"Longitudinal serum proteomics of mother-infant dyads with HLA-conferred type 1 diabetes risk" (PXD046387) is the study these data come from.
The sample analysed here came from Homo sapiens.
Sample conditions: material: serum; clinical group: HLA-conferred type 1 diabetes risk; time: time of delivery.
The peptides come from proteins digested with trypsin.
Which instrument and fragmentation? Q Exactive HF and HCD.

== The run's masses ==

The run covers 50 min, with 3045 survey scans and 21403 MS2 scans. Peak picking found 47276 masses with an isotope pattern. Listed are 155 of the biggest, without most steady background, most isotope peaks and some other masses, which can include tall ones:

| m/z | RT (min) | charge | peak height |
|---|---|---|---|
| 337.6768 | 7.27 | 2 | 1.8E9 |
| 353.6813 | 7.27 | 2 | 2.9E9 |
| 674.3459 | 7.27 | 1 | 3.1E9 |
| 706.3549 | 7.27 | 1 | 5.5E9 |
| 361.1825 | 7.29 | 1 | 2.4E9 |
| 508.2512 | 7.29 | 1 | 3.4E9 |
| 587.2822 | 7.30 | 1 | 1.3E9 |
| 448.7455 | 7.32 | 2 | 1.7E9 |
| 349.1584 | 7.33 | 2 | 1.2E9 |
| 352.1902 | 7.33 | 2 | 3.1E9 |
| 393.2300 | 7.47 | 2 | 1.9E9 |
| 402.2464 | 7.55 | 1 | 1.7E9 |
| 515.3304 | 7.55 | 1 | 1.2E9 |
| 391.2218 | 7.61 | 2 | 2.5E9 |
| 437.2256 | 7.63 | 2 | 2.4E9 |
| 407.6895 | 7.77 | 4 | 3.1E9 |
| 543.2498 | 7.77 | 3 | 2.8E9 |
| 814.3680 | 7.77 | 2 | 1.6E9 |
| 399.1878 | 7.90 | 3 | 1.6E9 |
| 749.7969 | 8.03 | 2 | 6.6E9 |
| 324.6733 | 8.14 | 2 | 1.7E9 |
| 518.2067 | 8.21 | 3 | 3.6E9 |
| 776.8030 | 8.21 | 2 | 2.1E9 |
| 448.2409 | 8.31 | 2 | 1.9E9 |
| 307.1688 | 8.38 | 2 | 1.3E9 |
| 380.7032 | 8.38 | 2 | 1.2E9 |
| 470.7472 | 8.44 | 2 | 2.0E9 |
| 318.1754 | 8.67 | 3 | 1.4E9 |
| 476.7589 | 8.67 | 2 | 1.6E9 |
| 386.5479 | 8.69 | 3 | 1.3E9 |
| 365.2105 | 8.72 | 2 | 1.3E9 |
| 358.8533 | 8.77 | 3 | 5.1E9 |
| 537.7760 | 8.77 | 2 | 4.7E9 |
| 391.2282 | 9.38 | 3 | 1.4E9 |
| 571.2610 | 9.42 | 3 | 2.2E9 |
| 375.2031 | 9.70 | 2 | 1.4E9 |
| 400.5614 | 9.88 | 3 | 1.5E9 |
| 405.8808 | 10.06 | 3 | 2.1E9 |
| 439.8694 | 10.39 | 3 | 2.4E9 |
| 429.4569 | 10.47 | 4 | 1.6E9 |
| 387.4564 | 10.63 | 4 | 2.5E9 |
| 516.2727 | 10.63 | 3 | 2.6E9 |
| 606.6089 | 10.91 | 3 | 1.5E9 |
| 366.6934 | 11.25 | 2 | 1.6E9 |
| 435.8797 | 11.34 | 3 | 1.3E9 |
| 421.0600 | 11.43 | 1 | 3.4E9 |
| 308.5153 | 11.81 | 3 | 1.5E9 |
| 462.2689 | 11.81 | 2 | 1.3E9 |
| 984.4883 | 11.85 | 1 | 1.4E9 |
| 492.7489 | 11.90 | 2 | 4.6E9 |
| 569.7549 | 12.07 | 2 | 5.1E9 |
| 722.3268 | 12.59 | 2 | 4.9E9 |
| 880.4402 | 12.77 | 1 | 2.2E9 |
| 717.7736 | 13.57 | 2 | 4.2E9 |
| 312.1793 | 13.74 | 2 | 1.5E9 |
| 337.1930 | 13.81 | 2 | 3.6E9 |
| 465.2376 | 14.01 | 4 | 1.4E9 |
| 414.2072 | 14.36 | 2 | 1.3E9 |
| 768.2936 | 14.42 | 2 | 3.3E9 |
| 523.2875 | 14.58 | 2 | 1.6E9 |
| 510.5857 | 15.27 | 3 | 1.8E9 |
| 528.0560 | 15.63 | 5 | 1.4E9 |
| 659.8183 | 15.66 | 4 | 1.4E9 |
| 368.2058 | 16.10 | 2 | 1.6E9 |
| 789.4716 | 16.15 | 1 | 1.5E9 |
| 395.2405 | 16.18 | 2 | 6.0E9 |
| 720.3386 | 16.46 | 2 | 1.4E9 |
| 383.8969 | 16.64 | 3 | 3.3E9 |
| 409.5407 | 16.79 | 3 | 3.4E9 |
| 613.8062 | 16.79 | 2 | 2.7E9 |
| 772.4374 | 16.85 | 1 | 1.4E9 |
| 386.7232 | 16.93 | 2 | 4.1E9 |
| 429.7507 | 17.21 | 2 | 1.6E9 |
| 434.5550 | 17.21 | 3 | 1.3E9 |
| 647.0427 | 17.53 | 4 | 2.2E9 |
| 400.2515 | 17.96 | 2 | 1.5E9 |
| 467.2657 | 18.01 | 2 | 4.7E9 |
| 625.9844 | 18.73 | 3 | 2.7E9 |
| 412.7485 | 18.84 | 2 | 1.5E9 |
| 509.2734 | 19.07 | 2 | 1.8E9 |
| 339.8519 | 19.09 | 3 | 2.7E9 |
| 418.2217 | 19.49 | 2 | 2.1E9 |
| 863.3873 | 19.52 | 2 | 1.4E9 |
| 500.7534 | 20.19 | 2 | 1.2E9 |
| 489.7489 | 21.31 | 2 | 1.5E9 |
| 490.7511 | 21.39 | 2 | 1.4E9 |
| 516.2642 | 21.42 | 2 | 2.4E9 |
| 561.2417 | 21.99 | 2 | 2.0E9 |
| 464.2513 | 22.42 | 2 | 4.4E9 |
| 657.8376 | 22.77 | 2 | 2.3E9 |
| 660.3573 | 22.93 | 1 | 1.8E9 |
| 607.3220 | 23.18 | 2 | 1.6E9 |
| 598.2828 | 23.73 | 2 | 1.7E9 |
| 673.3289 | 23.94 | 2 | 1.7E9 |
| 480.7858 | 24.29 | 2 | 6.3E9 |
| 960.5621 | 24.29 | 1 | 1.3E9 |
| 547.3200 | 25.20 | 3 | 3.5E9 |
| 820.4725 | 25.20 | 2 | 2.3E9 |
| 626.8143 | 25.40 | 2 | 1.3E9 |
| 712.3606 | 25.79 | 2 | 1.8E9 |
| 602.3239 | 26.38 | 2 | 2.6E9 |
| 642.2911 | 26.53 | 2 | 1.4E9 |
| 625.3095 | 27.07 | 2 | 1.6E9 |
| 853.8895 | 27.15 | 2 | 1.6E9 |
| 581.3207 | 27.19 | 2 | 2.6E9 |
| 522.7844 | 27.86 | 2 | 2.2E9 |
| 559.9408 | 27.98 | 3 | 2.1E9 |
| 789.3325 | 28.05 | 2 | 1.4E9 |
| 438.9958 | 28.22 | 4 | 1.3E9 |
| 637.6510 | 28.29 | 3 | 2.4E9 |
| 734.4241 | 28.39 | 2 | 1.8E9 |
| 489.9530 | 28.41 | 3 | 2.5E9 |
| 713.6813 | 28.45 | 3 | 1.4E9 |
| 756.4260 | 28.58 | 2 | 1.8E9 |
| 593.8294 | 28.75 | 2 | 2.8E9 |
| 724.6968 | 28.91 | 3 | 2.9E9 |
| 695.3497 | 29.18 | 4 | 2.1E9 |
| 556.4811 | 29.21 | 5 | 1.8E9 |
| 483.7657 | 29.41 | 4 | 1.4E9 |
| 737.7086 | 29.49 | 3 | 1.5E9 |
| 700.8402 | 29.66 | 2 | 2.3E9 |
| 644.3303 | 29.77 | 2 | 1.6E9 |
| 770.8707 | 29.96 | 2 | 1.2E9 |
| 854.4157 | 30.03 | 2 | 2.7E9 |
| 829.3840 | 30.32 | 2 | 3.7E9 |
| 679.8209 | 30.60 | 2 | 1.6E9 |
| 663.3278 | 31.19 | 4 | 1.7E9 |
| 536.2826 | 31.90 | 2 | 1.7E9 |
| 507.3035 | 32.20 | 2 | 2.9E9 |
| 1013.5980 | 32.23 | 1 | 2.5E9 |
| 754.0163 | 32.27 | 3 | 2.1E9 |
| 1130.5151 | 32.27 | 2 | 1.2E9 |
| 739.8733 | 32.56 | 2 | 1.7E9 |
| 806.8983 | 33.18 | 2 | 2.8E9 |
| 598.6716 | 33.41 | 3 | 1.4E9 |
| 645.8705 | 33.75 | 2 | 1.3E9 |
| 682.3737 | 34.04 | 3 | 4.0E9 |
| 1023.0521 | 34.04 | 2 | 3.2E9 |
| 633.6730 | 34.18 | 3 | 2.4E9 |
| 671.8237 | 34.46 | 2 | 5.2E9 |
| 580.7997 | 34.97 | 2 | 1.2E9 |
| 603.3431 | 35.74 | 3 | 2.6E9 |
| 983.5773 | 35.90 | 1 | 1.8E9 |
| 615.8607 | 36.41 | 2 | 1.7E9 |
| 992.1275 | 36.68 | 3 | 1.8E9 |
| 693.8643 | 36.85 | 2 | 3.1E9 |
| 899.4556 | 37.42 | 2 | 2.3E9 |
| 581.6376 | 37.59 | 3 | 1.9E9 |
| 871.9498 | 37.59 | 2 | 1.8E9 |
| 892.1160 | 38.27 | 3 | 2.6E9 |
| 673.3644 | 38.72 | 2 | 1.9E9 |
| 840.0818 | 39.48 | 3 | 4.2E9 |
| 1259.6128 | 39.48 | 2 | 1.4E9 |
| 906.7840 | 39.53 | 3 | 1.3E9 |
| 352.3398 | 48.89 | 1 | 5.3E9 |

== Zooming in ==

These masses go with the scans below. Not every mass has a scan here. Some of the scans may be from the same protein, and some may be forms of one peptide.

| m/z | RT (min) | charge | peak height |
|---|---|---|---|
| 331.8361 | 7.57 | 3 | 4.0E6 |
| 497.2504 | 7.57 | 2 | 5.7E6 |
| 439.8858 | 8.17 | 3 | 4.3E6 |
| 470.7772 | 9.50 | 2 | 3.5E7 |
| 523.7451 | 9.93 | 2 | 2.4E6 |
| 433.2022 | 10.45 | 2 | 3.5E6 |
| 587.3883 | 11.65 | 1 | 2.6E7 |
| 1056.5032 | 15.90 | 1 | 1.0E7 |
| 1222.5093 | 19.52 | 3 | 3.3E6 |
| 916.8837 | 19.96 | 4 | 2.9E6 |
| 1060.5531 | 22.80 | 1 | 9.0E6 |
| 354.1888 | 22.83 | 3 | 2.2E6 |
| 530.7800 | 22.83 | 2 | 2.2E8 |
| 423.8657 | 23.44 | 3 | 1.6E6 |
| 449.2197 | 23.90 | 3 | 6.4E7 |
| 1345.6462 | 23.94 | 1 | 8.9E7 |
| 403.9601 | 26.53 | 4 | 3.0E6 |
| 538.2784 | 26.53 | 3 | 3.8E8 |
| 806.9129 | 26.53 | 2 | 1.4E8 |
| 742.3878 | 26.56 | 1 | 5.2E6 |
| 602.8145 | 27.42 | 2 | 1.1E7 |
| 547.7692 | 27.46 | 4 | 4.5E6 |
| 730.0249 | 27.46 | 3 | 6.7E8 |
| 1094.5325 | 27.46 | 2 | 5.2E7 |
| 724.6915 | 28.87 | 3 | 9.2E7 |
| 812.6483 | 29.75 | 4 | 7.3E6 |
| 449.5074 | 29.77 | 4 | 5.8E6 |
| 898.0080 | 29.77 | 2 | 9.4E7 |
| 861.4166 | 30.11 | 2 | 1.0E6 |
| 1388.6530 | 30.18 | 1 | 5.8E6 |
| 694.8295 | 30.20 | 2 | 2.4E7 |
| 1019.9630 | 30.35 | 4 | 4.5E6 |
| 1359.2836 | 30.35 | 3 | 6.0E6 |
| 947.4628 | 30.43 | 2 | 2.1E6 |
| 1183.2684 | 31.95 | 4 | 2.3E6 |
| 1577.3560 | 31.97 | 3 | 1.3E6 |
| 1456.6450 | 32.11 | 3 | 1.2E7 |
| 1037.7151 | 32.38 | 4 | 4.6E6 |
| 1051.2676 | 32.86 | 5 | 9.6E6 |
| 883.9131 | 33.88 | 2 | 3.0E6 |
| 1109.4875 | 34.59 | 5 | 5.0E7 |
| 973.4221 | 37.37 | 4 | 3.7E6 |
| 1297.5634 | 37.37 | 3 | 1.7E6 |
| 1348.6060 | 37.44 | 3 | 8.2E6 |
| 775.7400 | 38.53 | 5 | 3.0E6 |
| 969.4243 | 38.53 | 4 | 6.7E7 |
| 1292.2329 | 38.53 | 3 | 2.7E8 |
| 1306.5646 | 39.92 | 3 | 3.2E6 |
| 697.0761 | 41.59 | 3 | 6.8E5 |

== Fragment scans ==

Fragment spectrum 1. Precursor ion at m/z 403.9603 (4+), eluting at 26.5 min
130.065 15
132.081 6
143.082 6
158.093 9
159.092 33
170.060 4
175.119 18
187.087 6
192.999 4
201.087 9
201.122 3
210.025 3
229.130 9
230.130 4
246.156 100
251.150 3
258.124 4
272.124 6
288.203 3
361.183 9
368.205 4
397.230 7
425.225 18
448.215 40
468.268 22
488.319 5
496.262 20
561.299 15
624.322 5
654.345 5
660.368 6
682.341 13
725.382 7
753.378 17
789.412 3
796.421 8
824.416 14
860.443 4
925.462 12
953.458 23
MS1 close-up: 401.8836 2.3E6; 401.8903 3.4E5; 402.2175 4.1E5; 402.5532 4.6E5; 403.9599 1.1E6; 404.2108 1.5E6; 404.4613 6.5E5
Annotated peaks: y1 (175.119), y2 (246.156), y3 (361.183), y4 (448.215), y5 (561.299), y6 (660.368), y7 (789.412), y8 (860.443), b4 (368.205), b5 (425.225), b6 (496.262), b7 (682.341), b8 (753.378), b9 (824.416), b10 (953.458), y1-NH3 (158.093), y2-NH3 (229.130), a5 (397.230), a6 (468.268), a7 (654.345), a8 (725.382), a9 (796.421), a10 (925.462), int. AA (143.082), int. AE (201.087), int. IS (201.122), int. AW-CO (230.130), int. AW (258.124), int. AAE (272.124), immonium W (159.092)
Likeliest peptide: RGPGGAWAAEVISN(+0.98)AR
Certainty: 0.99

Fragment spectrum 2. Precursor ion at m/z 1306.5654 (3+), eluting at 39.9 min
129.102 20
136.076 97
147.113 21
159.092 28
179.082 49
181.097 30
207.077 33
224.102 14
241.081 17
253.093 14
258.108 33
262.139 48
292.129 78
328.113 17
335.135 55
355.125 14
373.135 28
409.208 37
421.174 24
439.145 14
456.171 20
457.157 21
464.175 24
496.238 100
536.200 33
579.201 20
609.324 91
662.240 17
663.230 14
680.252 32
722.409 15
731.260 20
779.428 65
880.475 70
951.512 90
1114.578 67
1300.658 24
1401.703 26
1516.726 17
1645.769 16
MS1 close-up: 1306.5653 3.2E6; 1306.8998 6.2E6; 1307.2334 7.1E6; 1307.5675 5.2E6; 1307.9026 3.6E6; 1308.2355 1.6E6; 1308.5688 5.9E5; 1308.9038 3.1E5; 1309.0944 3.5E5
Annotated peaks: y1 (147.113), y2 (262.139), y3 (409.208), y4 (496.238), y5 (609.324), y6 (722.409), y7 (779.428), y8 (880.475), y9 (951.512), y10 (1114.578), y11 (1300.658), y12 (1401.703), y13 (1516.726), y14 (1645.769), b1 (207.077), b2 (335.135), b3 (464.175), b4 (579.201), b5 (680.252), y1-H2O (129.102), b5-H2O (662.240), b5-NH3 (663.230), a1 (179.082), int. HD (253.093), int. QE (258.108), int. QED-H2O (355.125), int. QED (373.135), immonium Y (136.076), immonium W (159.092)
Likeliest peptide: (+43.01)-YQEDTC(+57.02)YGDAGSAFAVHDLEEDTWYATGILSFDK
Certainty: 0.80

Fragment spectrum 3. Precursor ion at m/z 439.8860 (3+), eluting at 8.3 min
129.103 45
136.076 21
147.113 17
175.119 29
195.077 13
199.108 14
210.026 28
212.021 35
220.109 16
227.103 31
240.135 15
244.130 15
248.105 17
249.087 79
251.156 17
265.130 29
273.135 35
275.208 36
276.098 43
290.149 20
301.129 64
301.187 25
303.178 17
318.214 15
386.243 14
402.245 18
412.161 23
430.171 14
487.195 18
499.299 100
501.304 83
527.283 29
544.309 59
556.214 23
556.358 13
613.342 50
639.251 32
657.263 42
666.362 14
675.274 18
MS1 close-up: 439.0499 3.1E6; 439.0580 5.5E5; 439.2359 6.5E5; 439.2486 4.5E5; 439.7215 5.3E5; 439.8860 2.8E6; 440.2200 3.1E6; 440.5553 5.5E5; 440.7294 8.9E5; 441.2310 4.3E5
Annotated peaks: y1 (147.113), y2 (318.214), y4 (544.309), b2 (301.129), b3 (430.171), b4 (487.195), b6 (675.274), y1-H2O (129.103), y2-NH3 (301.187), y4-NH3 (527.283), b3-H2O (412.161), b5-H2O (556.214), b6-H2O (657.263), a2 (273.135), immonium Y (136.076)
Likeliest peptide: HYEGSTVPEK(+43.01)K
Certainty: 0.90

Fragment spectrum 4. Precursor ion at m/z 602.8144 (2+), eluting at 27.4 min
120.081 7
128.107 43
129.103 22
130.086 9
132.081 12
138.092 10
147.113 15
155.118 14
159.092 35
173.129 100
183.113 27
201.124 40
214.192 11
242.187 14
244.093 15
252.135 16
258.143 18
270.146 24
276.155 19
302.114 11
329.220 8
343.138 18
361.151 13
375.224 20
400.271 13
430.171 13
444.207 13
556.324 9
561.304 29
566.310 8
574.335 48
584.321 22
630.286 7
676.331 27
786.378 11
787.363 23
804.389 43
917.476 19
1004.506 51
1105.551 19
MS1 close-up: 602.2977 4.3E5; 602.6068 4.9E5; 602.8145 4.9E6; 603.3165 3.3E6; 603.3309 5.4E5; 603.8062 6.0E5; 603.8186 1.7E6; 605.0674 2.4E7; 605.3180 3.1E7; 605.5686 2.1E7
Annotated peaks: y1 (147.113), y2 (276.155), y3 (375.224), y4 (561.304), y5 (676.331), y6 (804.389), y7 (917.476), y8 (1004.506), y9 (1105.551), b2 (201.124), y1-H2O (129.103), y1-NH3 (130.086), y2-H2O (258.143), y6-H2O (786.378), y6-NH3 (787.363), b2-H2O (183.113), b3-H2O (270.146), a2 (173.129), int. QD (244.093), int. DW (302.114), int. QDW (430.171), int. SIQD (444.207), immonium W (159.092)
Likeliest peptide: VTSIQDWVQ(+0.98)K
Certainty: 0.99

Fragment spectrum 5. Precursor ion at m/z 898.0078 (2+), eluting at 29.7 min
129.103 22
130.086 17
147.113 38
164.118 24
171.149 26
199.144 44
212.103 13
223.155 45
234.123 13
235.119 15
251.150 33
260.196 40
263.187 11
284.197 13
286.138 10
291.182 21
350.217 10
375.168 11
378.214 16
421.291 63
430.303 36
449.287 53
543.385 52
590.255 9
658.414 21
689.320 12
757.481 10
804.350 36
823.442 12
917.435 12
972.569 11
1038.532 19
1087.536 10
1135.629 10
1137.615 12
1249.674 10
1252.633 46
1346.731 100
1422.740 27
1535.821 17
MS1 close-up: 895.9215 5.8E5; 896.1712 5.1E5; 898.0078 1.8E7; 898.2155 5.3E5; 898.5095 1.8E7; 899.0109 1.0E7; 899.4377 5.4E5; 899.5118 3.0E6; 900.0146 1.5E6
Annotated peaks: y1 (147.113), y2 (260.196), y4 (430.303), y5 (543.385), y6 (658.414), y7 (757.481), y9 (972.569), y10 (1135.629), y11 (1249.674), y12 (1346.731), b2 (199.144), b4 (449.287), b7 (823.442), b9 (1038.532), b11 (1252.633), b13 (1422.740), b14 (1535.821), y1-H2O (129.103), y1-NH3 (130.086), a2 (171.149), a4 (421.291), int. PN (212.103), int. LH-CO (223.155), int. HP (235.119), int. LH (251.150), int. IGL (284.197), int. DIG (286.138), int. VLH (350.217), int. PNY (375.168), int. PNYSQ (590.255), int. PNYSQV (689.320)
Likeliest peptide: VVLHPNYSQVDIGLIK
Certainty: 0.99

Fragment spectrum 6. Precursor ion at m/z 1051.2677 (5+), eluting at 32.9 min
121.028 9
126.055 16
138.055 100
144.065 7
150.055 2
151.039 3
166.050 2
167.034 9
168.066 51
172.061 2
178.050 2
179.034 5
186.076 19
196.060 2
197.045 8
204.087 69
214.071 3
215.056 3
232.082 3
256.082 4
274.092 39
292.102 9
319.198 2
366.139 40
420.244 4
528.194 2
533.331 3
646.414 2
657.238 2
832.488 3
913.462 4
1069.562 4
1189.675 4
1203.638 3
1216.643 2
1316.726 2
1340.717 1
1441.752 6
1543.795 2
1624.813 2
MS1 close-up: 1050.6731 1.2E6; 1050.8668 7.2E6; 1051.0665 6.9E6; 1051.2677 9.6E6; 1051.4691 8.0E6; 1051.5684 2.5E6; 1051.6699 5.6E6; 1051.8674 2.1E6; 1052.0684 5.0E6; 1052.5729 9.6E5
Annotated peaks: no assignments
Likeliest peptide: unidentified

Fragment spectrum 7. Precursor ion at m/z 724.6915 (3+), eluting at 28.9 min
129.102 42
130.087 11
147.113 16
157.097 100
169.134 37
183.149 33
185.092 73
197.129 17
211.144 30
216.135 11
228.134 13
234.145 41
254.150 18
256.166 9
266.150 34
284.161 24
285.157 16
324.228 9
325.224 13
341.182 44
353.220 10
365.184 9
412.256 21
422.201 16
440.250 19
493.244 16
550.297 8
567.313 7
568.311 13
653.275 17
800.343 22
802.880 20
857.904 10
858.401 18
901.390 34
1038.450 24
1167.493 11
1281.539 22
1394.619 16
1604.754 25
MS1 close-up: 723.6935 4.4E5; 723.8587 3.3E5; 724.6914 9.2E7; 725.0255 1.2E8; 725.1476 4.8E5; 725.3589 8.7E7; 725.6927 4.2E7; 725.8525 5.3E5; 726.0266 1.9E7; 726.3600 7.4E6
Annotated peaks: y1 (147.113), y2 (234.145), y3 (365.184), y5 (493.244), y6 (653.275), y7 (800.343), y8 (901.390), y9 (1038.450), y10 (1167.493), y11 (1281.539), y12 (1394.619), y14 (1604.754), y14^2+ (802.880), b2 (185.092), b3 (284.161), b4 (341.182), b5 (440.250), b6 (568.311), y1-H2O (129.102), y1-NH3 (130.087), y2-H2O (216.135), y15-H2O^2+ (857.904), y15-NH3^2+ (858.401), b3-H2O (266.150), b6-H2O (550.297), a2 (157.097), a3 (256.166), a5 (412.256), int. PV-CO (169.134), int. PI-CO (183.149), int. PV (197.129), int. PI (211.144), int. VQ (228.134), int. PVG (254.150), int. GVQ (285.157), int. PIL (324.228), int. PVGV (353.220), int. PILNE (567.313)
Likeliest peptide: SPVGVQPILNEHTFC(+57.02)AGMSK
Certainty: 0.99

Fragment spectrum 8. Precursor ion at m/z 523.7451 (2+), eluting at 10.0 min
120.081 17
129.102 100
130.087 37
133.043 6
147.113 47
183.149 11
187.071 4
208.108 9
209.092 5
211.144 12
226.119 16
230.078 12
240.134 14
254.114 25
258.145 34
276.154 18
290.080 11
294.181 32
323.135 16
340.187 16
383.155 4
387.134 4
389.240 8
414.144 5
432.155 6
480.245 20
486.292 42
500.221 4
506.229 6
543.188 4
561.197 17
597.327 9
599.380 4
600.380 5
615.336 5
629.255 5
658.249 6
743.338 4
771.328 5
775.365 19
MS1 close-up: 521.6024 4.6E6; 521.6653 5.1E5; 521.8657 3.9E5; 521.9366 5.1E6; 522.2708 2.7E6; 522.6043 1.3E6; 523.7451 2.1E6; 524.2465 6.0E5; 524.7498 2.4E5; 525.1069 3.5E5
Annotated peaks: y1 (147.113), y2 (276.154), y3 (389.240), y4 (486.292), y5 (615.336), y6 (775.365), b3 (432.155), b4 (561.197), b5 (658.249), b6 (771.328), y1-H2O (129.102), y1-NH3 (130.087), y2-H2O (258.145), y5-H2O (597.327), b2-H2O (254.114), b3-H2O (414.144), b4-H2O (543.188), a6 (743.338), int. PL-CO (183.149), int. PL (211.144), int. C(+57.02)E (290.080), int. EPL (340.187), int. C(+57.02)EP (387.134), int. C(+57.02)EPL (500.221), immonium C(cam) (133.043)
Likeliest peptide: (+27.99)-DKC(+57.02)EPLEK
Certainty: 0.90

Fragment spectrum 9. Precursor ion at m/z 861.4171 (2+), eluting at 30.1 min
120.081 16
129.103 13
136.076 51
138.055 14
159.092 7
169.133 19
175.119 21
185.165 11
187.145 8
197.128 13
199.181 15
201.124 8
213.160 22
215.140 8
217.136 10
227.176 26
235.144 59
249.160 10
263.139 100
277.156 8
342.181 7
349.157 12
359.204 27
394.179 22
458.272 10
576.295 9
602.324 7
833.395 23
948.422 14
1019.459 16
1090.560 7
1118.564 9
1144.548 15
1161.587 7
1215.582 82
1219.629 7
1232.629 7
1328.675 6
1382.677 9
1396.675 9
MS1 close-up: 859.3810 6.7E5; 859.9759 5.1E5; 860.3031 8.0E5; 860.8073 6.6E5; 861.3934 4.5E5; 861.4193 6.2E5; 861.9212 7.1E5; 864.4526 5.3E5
Annotated peaks: no assignments
Likeliest peptide: no peptide assigned

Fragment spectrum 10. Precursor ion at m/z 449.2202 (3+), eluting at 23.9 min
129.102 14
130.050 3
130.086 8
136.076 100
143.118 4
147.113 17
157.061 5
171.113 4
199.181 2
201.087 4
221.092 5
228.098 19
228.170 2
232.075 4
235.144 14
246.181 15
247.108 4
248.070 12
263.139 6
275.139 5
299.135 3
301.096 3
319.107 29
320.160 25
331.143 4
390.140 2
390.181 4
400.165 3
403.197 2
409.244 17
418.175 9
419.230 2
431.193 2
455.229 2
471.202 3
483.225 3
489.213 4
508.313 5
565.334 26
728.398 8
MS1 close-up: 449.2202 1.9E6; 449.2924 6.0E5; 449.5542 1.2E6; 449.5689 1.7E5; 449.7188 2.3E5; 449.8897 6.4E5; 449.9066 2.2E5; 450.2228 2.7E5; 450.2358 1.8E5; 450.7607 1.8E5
Annotated peaks: y1 (147.113), y2 (246.181), y3 (409.244), y4 (508.313), y5 (565.334), y6 (728.398), b2 (248.070), b3 (319.107), b4 (418.175), b5 (489.213), y1-H2O (129.102), y1-NH3 (130.086), y2-H2O (228.170), b3-H2O (301.096), b4-H2O (400.165), b5-H2O (471.202), a4 (390.181), int. AV-CO (143.118), int. AV (171.113), int. AE (201.087), int. YG (221.092), int. C(+57.02)A (232.075), int. VY-CO (235.144), int. VY (263.139), int. YGV (320.160), int. C(+57.02)AV (331.143), int. GVYV (419.230), int. YGVY (483.225), immonium Y (136.076)
Likeliest peptide: SC(+57.02)AVAEYGVYVK
Certainty: 0.99

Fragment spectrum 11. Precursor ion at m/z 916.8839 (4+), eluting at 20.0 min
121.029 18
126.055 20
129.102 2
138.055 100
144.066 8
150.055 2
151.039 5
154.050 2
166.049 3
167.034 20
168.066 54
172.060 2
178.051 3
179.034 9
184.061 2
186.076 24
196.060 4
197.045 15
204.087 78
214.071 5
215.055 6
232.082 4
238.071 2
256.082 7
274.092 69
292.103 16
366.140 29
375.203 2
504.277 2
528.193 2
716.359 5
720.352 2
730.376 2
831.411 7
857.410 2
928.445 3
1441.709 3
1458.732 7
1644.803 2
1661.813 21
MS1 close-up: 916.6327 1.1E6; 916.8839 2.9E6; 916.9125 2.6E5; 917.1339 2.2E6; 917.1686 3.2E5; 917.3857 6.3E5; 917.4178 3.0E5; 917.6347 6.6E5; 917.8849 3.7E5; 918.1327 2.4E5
Annotated peaks: no assignments
Likeliest peptide: no confident match

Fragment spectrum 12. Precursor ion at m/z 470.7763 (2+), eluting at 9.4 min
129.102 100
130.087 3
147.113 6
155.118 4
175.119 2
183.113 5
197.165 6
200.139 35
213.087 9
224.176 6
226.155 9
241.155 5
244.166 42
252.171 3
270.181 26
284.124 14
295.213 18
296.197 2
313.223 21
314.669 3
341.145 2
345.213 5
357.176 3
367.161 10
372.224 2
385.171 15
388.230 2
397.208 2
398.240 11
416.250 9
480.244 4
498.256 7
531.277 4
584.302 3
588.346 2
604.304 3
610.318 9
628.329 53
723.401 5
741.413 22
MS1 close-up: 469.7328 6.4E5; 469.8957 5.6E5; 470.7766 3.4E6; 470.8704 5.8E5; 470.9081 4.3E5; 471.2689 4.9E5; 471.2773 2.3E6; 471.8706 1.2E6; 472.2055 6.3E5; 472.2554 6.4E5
Annotated peaks: y1 (147.113), y2 (244.166), b5 (584.302), y1-H2O (129.102), y1-NH3 (130.087), y2-H2O (226.155)
Likeliest peptide: (+43.01)-EVIQALPK
Certainty: 0.40
Not ruled out: AKLPPVC(+57.02)R, 0.20

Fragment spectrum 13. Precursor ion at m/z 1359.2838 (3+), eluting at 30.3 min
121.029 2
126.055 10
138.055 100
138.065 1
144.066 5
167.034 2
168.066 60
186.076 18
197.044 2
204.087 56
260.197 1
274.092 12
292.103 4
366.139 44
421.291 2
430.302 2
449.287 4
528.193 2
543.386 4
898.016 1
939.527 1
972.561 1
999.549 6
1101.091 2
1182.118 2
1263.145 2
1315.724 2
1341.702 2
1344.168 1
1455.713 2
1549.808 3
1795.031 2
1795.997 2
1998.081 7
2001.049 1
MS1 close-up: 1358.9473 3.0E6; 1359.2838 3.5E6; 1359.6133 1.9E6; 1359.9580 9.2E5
Annotated peaks: y2 (260.197), y4 (430.302), y5 (543.386), b4 (449.287), a4 (421.291), ox HexNAc fragment (138.055), ox HexNAc fragment (144.066), ox HexNAc-2H2O (168.066), ox HexNAc-H2O (186.076), ox HexNAc (204.087), ox NeuAc-H2O (274.092), ox NeuAc (292.103), ox HexHexNAc (366.139), ox Hex2HexNAc (528.193), Y0^2+ (898.016), Y1^2+ (999.549), Y2^2+ (1101.091), Y3^2+ (1182.118), Y4^2+ (1263.145), Y5^2+ (1344.168), Y1 (1998.081)
Likeliest peptide: VVLHPN(+2278.81)YSQVDIGLIK at M+2
Certainty: 0.90

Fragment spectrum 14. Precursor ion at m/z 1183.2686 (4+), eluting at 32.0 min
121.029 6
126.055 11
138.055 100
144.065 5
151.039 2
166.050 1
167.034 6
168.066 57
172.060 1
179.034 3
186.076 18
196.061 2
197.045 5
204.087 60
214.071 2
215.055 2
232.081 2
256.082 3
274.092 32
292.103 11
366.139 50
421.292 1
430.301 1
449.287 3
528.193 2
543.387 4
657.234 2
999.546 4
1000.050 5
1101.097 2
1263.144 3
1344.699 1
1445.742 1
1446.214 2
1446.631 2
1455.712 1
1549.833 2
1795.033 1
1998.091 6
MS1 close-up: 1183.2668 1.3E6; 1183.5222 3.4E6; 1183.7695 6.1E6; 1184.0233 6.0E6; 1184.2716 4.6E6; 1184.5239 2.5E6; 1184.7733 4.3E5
Annotated peaks: y4 (430.301), y5 (543.387), b4 (449.287), a4 (421.292), ox HexNAc fragment (138.055), ox HexNAc fragment (144.065), ox HexNAc-2H2O (168.066), ox HexNAc-H2O (186.076), ox HexNAc (204.087), ox NeuAc-H2O (274.092), ox NeuAc (292.103), ox HexHexNAc (366.139), ox Hex2HexNAc (528.193), ox HexHexNAcNeuAc (657.234), Y1^2+ (999.546), Y2^2+ (1101.097), Y4^2+ (1263.144), Y0 (1795.033), Y1 (1998.091), Y1^2+ isotope (1000.050)
Likeliest peptide: VVLHPN(+2935.04)YSQVDIGLIK
Certainty: 0.90

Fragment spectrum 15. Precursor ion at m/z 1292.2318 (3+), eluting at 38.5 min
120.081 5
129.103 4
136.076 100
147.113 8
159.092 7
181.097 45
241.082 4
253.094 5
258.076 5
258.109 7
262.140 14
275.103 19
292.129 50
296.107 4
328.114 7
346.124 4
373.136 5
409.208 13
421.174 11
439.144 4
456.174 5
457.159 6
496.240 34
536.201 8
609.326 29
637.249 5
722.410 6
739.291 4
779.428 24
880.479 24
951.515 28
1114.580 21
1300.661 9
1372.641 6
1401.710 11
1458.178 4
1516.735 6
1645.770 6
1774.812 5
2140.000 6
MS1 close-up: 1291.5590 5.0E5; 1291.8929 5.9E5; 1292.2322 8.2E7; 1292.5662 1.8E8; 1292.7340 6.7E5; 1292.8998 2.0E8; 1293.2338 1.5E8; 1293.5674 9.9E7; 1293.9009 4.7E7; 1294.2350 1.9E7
Annotated peaks: y1 (147.113), y2 (262.140), y3 (409.208), y4 (496.240), y5 (609.326), y6 (722.410), y7 (779.428), y8 (880.479), y9 (951.515), y10 (1114.580), y11 (1300.661), y12 (1401.710), y13 (1516.735), y14 (1645.770), y15 (1774.812), y18 (2140.000), y27^2+ (1458.178), b2 (292.129), b3 (421.174), b4 (536.201), b5 (637.249), y1-H2O (129.103), b2-NH3 (275.103), int. HD (253.094), int. QE (258.109), int. EDT-H2O (328.114), int. EDT (346.124), int. QED (373.136), immonium F (120.081), immonium Y (136.076), immonium W (159.092)
Likeliest peptide: YQEDTC(+57.02)YGDAGSAFAVHDLEEDTWYATGILSFDK
Certainty: 0.99

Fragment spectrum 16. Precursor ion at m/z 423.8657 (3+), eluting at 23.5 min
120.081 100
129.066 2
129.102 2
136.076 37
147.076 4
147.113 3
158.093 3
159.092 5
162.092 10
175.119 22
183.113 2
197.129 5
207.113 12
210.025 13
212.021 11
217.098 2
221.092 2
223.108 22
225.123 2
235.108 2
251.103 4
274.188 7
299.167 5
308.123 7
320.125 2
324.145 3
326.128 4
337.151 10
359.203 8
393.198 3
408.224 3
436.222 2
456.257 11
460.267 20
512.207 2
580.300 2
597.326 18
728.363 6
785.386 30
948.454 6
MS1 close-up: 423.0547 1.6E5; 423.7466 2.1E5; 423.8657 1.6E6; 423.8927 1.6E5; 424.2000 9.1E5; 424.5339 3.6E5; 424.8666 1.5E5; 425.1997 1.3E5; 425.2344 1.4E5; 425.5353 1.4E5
Annotated peaks: y1 (175.119), y2 (274.188), y3 (460.267), y4 (597.326), y4^2+ (299.167), y5 (728.363), y6 (785.386), y6^2+ (393.198), y7 (948.454), b2 (235.108), y1-NH3 (158.093), y4-NH3 (580.300), b2-H2O (217.098), a2 (207.113), int. YG (221.092), int. SY-CO (223.108), int. SY (251.103), int. SYG (308.123), int. HW (324.145), int. GMH (326.128), int. GMHW (512.207), immonium F (120.081), immonium Y (136.076), immonium W (159.092)
Likeliest peptide: FSSYGMHWVR
Certainty: 0.99

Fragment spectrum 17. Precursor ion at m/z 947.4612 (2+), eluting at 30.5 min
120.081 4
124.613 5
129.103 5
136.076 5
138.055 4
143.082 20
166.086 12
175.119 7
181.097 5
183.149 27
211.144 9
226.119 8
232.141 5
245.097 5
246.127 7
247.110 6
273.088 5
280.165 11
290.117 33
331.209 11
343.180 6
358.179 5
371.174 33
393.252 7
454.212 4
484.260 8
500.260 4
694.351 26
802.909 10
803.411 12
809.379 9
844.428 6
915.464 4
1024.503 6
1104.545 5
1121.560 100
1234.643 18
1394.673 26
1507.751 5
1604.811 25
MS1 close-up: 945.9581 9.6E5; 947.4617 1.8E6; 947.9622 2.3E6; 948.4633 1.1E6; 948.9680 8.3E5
Annotated peaks: y1 (175.119), y2 (232.141), y3 (331.209), y6 (694.351), y7 (809.379), y9 (1024.503), y10 (1121.560), y11 (1234.643), y12 (1394.673), y13 (1507.751), y14 (1604.811), y14^2+ (802.909), b1 (143.082), b2 (290.117), b2-CH4SO (226.119), p-CH4SO^2+ (915.464), int. PI-CO (183.149), int. PI (211.144), int. M(+15.99)P (245.097), int. M(+15.99)PI (358.179), int. PIC(+57.02) (371.174), int. PIC(+57.02)L (484.260), immonium Y (136.076), y14^2+ isotope (803.411)
Likeliest peptide: (+43.01)-VM(+15.99)PIC(+57.02)LPSKDYAEVGR
Certainty: 0.85

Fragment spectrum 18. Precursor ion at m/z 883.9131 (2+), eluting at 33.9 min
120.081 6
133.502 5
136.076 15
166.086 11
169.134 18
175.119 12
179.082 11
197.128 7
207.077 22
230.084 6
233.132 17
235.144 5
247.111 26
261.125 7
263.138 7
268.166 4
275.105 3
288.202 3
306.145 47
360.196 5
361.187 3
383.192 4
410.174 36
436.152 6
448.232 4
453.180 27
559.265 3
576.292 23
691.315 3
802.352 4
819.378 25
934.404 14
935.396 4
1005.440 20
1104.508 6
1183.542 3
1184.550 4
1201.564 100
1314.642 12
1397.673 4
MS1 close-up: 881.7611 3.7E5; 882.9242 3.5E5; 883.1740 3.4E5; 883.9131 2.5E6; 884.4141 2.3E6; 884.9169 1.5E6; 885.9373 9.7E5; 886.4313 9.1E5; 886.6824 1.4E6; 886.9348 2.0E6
Annotated peaks: y1 (175.119), y2 (288.202), y3 (448.232), y4 (576.292), y5 (691.315), y6 (819.378), y7 (934.404), y8 (1005.440), y9 (1104.508), y10 (1201.564), y11 (1314.642), b1 (207.077), b2 (306.145), b3 (453.180), y4-NH3 (559.265), y6-NH3 (802.352), y10-H2O (1183.542), y12-CH4SO (1397.673), a1 (179.082), int. PV-CO (169.134), int. PV (197.128), int. M(+15.99)L-CO (233.132), int. VM(+15.99) (247.111), int. M(+15.99)L (261.125), int. PVA (268.166), int. VM(+15.99)L (360.196), int. PVAD (383.192), immonium Y (136.076)
Likeliest peptide: (+43.01)-YVM(+15.99)LPVADQDQC(+57.02)IR
Certainty: 0.90

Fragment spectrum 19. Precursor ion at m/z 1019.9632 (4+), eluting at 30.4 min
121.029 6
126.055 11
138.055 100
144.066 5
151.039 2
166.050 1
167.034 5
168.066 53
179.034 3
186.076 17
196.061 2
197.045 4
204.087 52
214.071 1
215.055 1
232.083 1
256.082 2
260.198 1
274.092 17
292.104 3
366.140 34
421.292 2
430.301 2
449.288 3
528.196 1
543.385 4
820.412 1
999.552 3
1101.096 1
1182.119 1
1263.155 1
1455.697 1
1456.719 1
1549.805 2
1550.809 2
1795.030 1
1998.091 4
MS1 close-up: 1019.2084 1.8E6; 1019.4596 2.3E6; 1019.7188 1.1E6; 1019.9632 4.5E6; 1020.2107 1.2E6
Annotated peaks: y2 (260.198), y4 (430.301), y5 (543.385), b4 (449.288), a4 (421.292), ox HexNAc fragment (138.055), ox HexNAc fragment (144.066), ox HexNAc-2H2O (168.066), ox HexNAc-H2O (186.076), ox HexNAc (204.087), ox HexHexNAc (366.140), ox Hex2HexNAc (528.196), Y1^2+ (999.552), Y2^2+ (1101.096), Y3^2+ (1182.119), Y4^2+ (1263.155), Y0 (1795.030), Y1 (1998.091)
Likeliest peptide: VVLHPNYSQVDIGLIK plus an N-glycan near 2280 Da; its composition is open, taking the precursor as the M+2 isotope peak
Certainty: 0.90

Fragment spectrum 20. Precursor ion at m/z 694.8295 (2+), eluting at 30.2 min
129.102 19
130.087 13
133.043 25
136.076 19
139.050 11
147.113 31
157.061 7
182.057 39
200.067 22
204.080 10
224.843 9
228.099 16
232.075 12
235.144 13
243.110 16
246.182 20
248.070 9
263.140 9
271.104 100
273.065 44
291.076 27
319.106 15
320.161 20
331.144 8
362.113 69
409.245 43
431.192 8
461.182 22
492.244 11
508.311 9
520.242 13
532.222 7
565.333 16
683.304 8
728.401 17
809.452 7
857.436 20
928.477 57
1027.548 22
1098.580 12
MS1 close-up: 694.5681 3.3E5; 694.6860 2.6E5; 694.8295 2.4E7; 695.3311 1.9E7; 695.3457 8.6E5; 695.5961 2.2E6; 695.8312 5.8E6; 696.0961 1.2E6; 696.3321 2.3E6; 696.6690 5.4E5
Compared with scan 10, the neutral mass is about 43.01 Da heavier. The peaks in common include that scan's y1, y2, y3, y4, y5 and y6. Shifted by that mass: that scan's b2 to 291.076, b3 to 362.113, b4 to 461.182, b5 to 532.222.
Annotated peaks: y1 (147.113), y2 (246.182), y3 (409.245), y4 (508.311), y5 (565.333), y6 (728.401), y7 (857.436), y8 (928.477), y9 (1027.548), y10 (1098.580), b2 (291.076), b3 (362.113), b4 (461.182), b5 (532.222), y1-H2O (129.102), y1-NH3 (130.087), b2-H2O (273.065), int. C(+57.02)A-CO (204.080), int. C(+57.02)A (232.075), int. VY-CO (235.144), int. VY (263.140), int. YGV (320.161), int. C(+57.02)AV (331.144), immonium C(cam) (133.043), immonium Y (136.076)
Likeliest peptide: (+43.01)-SC(+57.02)AVAEYGVYVK
Certainty: 0.90

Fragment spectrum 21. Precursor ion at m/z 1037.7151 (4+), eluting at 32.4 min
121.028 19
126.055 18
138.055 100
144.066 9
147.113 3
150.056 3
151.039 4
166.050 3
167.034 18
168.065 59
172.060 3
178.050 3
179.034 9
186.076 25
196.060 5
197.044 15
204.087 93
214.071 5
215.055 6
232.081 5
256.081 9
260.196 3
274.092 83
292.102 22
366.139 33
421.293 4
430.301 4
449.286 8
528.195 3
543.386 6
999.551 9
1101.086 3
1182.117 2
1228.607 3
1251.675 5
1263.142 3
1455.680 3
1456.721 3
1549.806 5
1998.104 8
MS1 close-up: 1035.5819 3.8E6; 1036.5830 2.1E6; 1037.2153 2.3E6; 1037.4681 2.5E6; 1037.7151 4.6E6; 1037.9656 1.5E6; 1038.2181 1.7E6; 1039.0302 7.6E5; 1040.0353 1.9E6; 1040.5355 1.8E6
Annotated peaks: y1 (147.113), y2 (260.196), y4 (430.301), y5 (543.386), b4 (449.286), a4 (421.293), ox HexNAc fragment (138.055), ox HexNAc fragment (144.066), ox HexNAc-2H2O (168.065), ox HexNAc-H2O (186.076), ox HexNAc (204.087), ox HexHexNAc (366.139), ox Hex2HexNAc (528.195), Y1^2+ (999.551), Y2^2+ (1101.086), Y3^2+ (1182.117), Y4^2+ (1263.142), Y1 (1998.104)
Likeliest peptide: VVLHPNYSQVDIGLIK with an N-glycan of about 2353 Da, composition not settled
Certainty: 0.90

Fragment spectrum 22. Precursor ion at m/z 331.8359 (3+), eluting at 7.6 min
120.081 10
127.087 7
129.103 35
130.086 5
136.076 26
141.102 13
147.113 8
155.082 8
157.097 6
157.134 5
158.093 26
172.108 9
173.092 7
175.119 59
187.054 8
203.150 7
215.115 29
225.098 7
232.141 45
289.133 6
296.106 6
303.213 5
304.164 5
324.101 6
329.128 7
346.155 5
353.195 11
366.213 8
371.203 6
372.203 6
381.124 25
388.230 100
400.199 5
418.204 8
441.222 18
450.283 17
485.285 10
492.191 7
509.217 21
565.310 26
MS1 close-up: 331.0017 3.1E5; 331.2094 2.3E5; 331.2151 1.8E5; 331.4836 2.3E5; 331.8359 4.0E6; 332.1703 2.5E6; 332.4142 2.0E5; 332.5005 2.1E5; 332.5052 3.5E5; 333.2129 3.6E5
Annotated peaks: y1 (175.119), y2 (232.141), y4 (388.230), y5 (485.285), b2 (289.133), b4 (509.217), y1-NH3 (158.093), y2-NH3 (215.115), y4-NH3 (371.203), b4-NH3 (492.191), int. GP-CO (127.087), int. GV-CO (129.103), int. GP (155.082), int. GV (157.097), int. C(+57.02)Y-CO (296.106), int. C(+57.02)Y (324.101), int. C(+57.02)YG (381.124), immonium Y (136.076)
Likeliest peptide: KC(+57.02)YGPGVGR
Certainty: 0.98

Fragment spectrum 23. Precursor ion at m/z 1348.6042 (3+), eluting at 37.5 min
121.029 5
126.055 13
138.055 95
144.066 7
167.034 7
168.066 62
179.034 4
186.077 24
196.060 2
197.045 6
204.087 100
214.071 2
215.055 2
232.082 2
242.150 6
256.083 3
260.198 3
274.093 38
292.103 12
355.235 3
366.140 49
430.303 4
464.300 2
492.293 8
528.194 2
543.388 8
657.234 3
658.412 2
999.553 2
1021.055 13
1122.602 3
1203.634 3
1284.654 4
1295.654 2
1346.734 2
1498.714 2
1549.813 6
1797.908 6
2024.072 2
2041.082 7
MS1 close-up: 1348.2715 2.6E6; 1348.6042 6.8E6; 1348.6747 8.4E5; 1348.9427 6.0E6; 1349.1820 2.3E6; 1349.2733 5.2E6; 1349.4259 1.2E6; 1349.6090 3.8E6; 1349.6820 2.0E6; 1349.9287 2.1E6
Annotated peaks: no assignments
Likeliest peptide: no peptide assigned

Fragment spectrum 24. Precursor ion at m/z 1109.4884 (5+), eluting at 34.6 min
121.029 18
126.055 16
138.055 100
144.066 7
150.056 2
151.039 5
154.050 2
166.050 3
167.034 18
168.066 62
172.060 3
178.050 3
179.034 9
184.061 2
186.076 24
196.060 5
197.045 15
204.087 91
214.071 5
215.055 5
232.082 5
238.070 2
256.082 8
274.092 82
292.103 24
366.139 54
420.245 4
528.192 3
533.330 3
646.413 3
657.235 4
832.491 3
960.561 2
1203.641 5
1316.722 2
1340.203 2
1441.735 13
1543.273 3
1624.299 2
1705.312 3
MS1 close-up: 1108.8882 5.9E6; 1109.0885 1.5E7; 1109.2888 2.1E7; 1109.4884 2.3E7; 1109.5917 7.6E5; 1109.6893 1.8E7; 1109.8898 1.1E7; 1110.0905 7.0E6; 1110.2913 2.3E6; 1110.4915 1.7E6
Annotated peaks: y4 (420.245), y5 (533.330), y6 (646.413), y7 (832.491), y8 (960.561), y10 (1203.641), y11 (1316.722), ox HexNAc fragment (138.055), ox HexNAc fragment (144.066), ox HexNAc-2H2O (168.066), ox HexNAc-H2O (186.076), ox HexNAc (204.087), ox HexHexNAc (366.139), ox Hex2HexNAc (528.192), Y0^2+ (1340.203), Y1^2+ (1441.735), Y2^2+ (1543.273), Y3^2+ (1624.299)
Likeliest peptide: MVSHHNLTTGATLINEQWLLTTAK, glycosylated (about 2864 Da of glycan, composition uncertain)
Certainty: 0.90

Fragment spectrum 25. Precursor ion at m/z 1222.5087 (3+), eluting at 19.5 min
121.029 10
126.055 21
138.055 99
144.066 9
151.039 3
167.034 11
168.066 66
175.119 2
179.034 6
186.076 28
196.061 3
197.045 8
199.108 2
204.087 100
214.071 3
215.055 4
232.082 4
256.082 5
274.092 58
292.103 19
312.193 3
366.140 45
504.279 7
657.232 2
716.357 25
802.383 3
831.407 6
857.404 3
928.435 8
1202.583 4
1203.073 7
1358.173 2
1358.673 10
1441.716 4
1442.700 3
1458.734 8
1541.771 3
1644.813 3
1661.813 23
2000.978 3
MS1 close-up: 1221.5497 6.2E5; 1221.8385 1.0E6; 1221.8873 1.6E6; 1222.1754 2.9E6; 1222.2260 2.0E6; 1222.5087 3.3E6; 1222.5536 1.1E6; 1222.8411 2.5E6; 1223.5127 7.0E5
Annotated peaks: no assignments
Likeliest peptide: unassigned

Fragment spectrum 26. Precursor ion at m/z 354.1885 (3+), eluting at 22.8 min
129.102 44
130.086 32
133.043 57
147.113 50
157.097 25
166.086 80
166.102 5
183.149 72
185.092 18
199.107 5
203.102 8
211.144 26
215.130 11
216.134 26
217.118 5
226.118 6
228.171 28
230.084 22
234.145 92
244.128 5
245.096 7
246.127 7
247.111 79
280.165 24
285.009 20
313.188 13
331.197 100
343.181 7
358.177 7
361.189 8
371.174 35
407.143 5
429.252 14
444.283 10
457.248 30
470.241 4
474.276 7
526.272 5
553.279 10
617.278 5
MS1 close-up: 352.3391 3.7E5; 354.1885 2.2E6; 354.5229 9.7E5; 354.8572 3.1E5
Annotated peaks: y1 (147.113), y2 (234.145), y3 (331.197), y3^2+ (166.102), y4 (444.283), b2 (247.111), b4 (457.248), b5 (617.278), y1-H2O (129.102), y1-NH3 (130.086), y2-H2O (216.134), y2-NH3 (217.118), y3-H2O (313.188), y3-H2O^2+ (157.097), b3-CH4SO (280.165), b5-CH4SO (553.279), a4 (429.252), int. PI-CO (183.149), int. PS (185.092), int. PI (211.144), int. M(+15.99)P (245.096), int. M(+15.99)PI (358.177), int. PIC(+57.02) (371.174), immonium C(cam) (133.043)
Likeliest peptide: VM(+15.99)PIC(+57.02)LPSK
Certainty: 0.99

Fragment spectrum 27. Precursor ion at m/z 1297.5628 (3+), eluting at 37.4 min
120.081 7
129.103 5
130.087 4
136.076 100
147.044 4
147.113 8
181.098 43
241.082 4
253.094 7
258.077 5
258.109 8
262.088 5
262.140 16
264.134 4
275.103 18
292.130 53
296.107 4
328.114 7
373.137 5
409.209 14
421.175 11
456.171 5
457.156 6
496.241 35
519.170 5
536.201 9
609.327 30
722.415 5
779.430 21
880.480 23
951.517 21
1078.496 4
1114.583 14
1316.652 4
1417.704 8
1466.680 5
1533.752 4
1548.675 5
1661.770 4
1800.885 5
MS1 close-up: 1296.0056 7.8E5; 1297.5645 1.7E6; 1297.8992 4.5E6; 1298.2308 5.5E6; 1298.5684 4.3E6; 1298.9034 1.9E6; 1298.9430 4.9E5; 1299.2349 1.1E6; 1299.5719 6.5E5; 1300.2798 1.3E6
Relative to scan 15, this peptide measures about 15.99 Da heavier. Recurring here: scan 15's y3, y4, y5, y6, y7, y8, y9 and y10. Shifted by that mass: that scan's y11 to 1316.652, y12 to 1417.704, y14 to 1661.770.
Annotated peaks: y1 (147.113), y2 (262.140), y3 (409.209), y4 (496.241), y5 (609.327), y6 (722.415), y7 (779.430), y8 (880.480), y9 (951.517), y10 (1114.583), y11 (1316.652), y12 (1417.704), y14 (1661.770), y18^2+ (1078.496), b2 (292.130), b3 (421.175), b4 (536.201), y1-H2O (129.103), y1-NH3 (130.087), b2-NH3 (275.103), b4-NH3 (519.170), a2 (264.134), int. HD (253.094), int. QE (258.109), int. TC(+57.02) (262.088), int. QED (373.137), immonium F (120.081), immonium Y (136.076)
Likeliest peptide: YQEDTC(+57.02)YGDAGSAFAVHDLEEDTW(+15.99)YATGILSFDK
Certainty: 0.90

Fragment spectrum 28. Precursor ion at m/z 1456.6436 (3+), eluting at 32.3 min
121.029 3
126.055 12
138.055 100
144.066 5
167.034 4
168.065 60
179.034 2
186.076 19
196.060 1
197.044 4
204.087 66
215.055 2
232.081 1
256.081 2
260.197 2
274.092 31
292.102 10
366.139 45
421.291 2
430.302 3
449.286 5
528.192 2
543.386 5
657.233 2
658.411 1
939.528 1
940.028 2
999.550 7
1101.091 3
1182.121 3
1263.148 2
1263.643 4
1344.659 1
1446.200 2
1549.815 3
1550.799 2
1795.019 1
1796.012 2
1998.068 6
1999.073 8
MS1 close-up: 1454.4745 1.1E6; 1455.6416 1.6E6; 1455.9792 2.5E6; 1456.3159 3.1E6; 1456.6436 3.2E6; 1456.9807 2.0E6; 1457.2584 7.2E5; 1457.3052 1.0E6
Annotated peaks: y2 (260.197), y4 (430.302), y5 (543.386), y6 (658.411), b4 (449.286), a4 (421.291), ox HexNAc fragment (138.055), ox HexNAc fragment (144.066), ox HexNAc-2H2O (168.065), ox HexNAc-H2O (186.076), ox HexNAc (204.087), ox NeuAc-H2O (274.092), ox NeuAc (292.102), ox HexHexNAc (366.139), ox Hex2HexNAc (528.192), ox HexHexNAcNeuAc (657.233), Y1^2+ (999.550), Y2^2+ (1101.091), Y3^2+ (1182.121), Y4^2+ (1263.148), Y0 (1795.019), Y4^2+ isotope (1263.643), Y0 isotope (1796.012)
Likeliest peptide: VVLHPNYSQVDIGLIK, glycosylated (about 2571 Da of glycan, composition uncertain), taking the precursor as the M+2 isotope peak
Certainty: 0.90

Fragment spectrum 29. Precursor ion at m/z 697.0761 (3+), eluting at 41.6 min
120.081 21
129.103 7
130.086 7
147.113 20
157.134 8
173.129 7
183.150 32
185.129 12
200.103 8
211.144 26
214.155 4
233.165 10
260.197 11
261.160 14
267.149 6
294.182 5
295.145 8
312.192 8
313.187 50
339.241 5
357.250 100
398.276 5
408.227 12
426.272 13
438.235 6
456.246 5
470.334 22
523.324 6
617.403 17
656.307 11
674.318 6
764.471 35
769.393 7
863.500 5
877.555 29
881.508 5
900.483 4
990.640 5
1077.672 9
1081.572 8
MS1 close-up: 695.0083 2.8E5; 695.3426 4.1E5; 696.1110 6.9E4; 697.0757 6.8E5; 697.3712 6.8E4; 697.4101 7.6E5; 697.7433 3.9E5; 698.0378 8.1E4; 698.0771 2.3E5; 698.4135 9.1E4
Annotated peaks: y1 (147.113), y2 (260.197), y3 (357.250), y4 (470.334), y5 (617.403), y6 (764.471), y7 (877.555), y8 (990.640), y9 (1077.672), b2 (185.129), b3 (313.187), b4 (426.272), b5 (523.324), b9 (881.508), y1-H2O (129.103), y1-NH3 (130.086), y3-H2O (339.241), b9-H2O (863.500), b11-H2O (1081.572), a2 (157.134), a4 (398.276), int. LP-CO (183.150), int. AQ (200.103), int. LP (211.144), int. IF-CO (233.165), int. IF (261.160), int. FF-CO (267.149), int. PLT-H2O (294.182), int. FF (295.145), int. PLT (312.192), int. IFF (408.227), int. PLTGS (456.246), immonium F (120.081)
Likeliest peptide: IAQLPLTGSMSIIFFLPLK
Certainty: 0.99

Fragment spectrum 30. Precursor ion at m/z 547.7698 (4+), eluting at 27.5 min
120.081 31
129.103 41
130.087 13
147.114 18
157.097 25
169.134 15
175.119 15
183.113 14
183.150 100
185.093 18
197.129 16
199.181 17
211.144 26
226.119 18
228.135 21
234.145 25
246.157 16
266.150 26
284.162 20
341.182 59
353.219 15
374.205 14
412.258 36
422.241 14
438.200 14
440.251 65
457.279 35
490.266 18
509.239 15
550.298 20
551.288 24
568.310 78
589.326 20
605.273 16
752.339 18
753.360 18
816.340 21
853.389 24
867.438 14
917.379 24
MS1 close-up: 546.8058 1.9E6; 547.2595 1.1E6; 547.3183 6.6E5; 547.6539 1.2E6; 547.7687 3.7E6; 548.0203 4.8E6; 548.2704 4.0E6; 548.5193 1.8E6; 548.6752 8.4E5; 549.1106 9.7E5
Compared with scan 7, the neutral mass is about 16.00 Da heavier. The peaks in common include scan 7's b2, b3, b4, b5, b6, y1 and y2. Shifted by that mass: scan 7's y5 to 509.239, y7 to 816.340, y8 to 917.379.
Annotated peaks: y1 (147.114), y2 (234.145), y4 (438.200), y5 (509.239), y7 (816.340), y8 (917.379), b2 (185.093), b3 (284.162), b4 (341.182), b5 (440.251), b6 (568.310), y1-H2O (129.103), y1-NH3 (130.087), y4-CH4SO (374.205), y6-CH4SO (605.273), y7-CH4SO (752.339), y8-CH4SO (853.389), b3-H2O (266.150), b5-H2O (422.241), b6-H2O (550.298), b6-NH3 (551.288), a2 (157.097), a5 (412.258), int. PV-CO (169.134), int. PI-CO (183.150), int. PV (197.129), int. PI (211.144), int. QP (226.119), int. VQ (228.135), int. PVGV (353.219), immonium F (120.081)
Likeliest peptide: SPVGVQPILNEHTFC(+57.02)AGM(+15.99)SK
Certainty: 0.98

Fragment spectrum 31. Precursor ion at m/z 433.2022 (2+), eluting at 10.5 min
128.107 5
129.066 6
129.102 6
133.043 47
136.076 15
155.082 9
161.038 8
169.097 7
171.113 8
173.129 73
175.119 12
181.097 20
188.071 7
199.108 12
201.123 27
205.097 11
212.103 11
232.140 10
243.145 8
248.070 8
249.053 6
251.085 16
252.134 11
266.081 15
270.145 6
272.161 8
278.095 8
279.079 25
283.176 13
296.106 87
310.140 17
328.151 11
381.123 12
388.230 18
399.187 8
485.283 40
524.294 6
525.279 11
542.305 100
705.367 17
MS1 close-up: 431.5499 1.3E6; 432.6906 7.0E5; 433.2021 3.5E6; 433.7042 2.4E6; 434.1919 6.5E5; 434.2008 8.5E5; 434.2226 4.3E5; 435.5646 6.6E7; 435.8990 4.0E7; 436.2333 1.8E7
Against scan 22, the neutral mass is about 128.10 Da lighter. Recurring here: scan 22's y1, y2, y4 and y5. Shifted by that mass: scan 22's b4 to 381.123 (b3 here).
Annotated peaks: y1 (175.119), y2 (232.140), y4 (388.230), y5 (485.283), y5^2+ (243.145), y6 (542.305), y7 (705.367), b3 (381.123), y6-NH3 (525.279), a1 (133.043), a2 (296.106), int. GP (155.082), int. GPG (212.103), immonium Y (136.076)
Likeliest peptide: C(+57.02)YGPGVGR
Certainty: 0.99

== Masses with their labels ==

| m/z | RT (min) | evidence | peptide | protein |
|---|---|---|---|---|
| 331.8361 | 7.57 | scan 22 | KC(+57.02)YGPGVGR | CD5L |
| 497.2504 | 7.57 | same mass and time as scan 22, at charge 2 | KC(+57.02)YGPGVGR | CD5L |
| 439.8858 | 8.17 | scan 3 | HYEGSTVPEK(+43.01)K | HP |
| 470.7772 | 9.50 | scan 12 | (+43.01)-EVIQALPK (only a guess) | SYMPK, if the peptide is right |
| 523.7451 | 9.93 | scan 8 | (+27.99)-DKC(+57.02)EPLEK | ORM1 (or a close relative) |
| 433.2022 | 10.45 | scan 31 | C(+57.02)YGPGVGR | CD5L |
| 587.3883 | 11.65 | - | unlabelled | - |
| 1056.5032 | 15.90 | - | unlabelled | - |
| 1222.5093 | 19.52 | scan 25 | unlabelled | - |
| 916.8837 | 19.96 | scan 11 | unlabelled | - |
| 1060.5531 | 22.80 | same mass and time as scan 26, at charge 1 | VM(+15.99)PIC(+57.02)LPSK | HP (or a close relative) |
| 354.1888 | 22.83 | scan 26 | VM(+15.99)PIC(+57.02)LPSK | HP (or a close relative) |
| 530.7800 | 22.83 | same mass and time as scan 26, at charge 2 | VM(+15.99)PIC(+57.02)LPSK | HP (or a close relative) |
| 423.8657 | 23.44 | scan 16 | FSSYGMHWVR | IGHV3-33 (or a close relative) |
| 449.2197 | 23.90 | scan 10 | SC(+57.02)AVAEYGVYVK | HP (or a close relative) |
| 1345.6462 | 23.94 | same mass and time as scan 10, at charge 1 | SC(+57.02)AVAEYGVYVK | HP (or a close relative) |
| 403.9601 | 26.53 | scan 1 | RGPGGAWAAEVISN(+0.98)AR | SAA2 |
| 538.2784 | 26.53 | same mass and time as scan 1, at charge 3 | RGPGGAWAAEVISN(+0.98)AR | SAA2 |
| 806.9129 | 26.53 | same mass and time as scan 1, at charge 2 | RGPGGAWAAEVISN(+0.98)AR | SAA2 |
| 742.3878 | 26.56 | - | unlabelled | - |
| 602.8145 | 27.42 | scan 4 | VTSIQDWVQ(+0.98)K | HP |
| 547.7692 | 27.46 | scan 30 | SPVGVQPILNEHTFC(+57.02)AGM(+15.99)SK | HP |
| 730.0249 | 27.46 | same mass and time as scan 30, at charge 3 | SPVGVQPILNEHTFC(+57.02)AGM(+15.99)SK | HP |
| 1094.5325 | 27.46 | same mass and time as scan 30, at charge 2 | SPVGVQPILNEHTFC(+57.02)AGM(+15.99)SK | HP |
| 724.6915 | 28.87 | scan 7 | SPVGVQPILNEHTFC(+57.02)AGMSK | HP |
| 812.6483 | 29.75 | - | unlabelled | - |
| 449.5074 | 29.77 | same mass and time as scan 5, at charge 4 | VVLHPNYSQVDIGLIK | HP |
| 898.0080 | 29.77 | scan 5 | VVLHPNYSQVDIGLIK | HP |
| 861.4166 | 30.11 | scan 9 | unlabelled | - |
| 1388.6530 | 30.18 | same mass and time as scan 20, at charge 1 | (+43.01)-SC(+57.02)AVAEYGVYVK | HP (or a close relative) |
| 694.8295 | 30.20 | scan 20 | (+43.01)-SC(+57.02)AVAEYGVYVK | HP (or a close relative) |
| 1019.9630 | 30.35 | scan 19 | VVLHPNYSQVDIGLIK plus an N-glycan near 2280 Da; its composition is open, taking the precursor as the M+2 isotope peak | HP |
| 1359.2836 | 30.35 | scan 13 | VVLHPN(+2278.81)YSQVDIGLIK at M+2 | HP |
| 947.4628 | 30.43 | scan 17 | (+43.01)-VM(+15.99)PIC(+57.02)LPSKDYAEVGR | HP |
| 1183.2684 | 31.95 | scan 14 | VVLHPN(+2935.04)YSQVDIGLIK | HP |
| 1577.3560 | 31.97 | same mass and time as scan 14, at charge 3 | VVLHPN(+2935.04)YSQVDIGLIK | HP |
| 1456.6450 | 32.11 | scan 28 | VVLHPNYSQVDIGLIK with an N-glycan of about 2571 Da, composition not settled, taking the precursor as the M+2 isotope peak | HP |
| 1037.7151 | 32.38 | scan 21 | VVLHPNYSQVDIGLIK carrying about 2353 Da of N-glycan of unsettled composition | HP |
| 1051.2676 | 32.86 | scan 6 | unlabelled | - |
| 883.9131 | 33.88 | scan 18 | (+43.01)-YVM(+15.99)LPVADQDQC(+57.02)IR | HP |
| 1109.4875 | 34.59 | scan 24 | MVSHHNLTTGATLINEQWLLTTAK plus an N-glycan near 2864 Da; its composition is open | HP (or a close relative) |
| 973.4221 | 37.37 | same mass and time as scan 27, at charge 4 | YQEDTC(+57.02)YGDAGSAFAVHDLEEDTW(+15.99)YATGILSFDK | HP |
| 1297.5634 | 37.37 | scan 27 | YQEDTC(+57.02)YGDAGSAFAVHDLEEDTW(+15.99)YATGILSFDK | HP |
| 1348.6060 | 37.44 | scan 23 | unlabelled | - |
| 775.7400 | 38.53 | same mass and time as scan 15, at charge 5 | YQEDTC(+57.02)YGDAGSAFAVHDLEEDTWYATGILSFDK | HP |
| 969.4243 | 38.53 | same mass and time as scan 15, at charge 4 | YQEDTC(+57.02)YGDAGSAFAVHDLEEDTWYATGILSFDK | HP |
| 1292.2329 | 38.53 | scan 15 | YQEDTC(+57.02)YGDAGSAFAVHDLEEDTWYATGILSFDK | HP |
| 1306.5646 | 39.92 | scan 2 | (+43.01)-YQEDTC(+57.02)YGDAGSAFAVHDLEEDTWYATGILSFDK (uncertain) | HP, if the peptide is right |
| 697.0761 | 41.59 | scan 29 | IAQLPLTGSMSIIFFLPLK | SERPINF1 |

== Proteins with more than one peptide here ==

- Scans 3, 4, 5, 7, 10, 13, 14, 15, 17, 18, 19, 20, 21, 24, 26, 27, 28 and 30: 10 peptides of Haptoglobin (HP, P00738). These scans cover residues 179-202, 236-251, 262-277, 298-322 and 326-401 of its 406 residues. 3 of the peptides could also come from a close relative. Scan 2 may belong here too.
- Scans 22 and 31: 2 peptides of CD5 antigen-like (CD5L, O43866). These scans cover residues 299-307 of its 347 residues.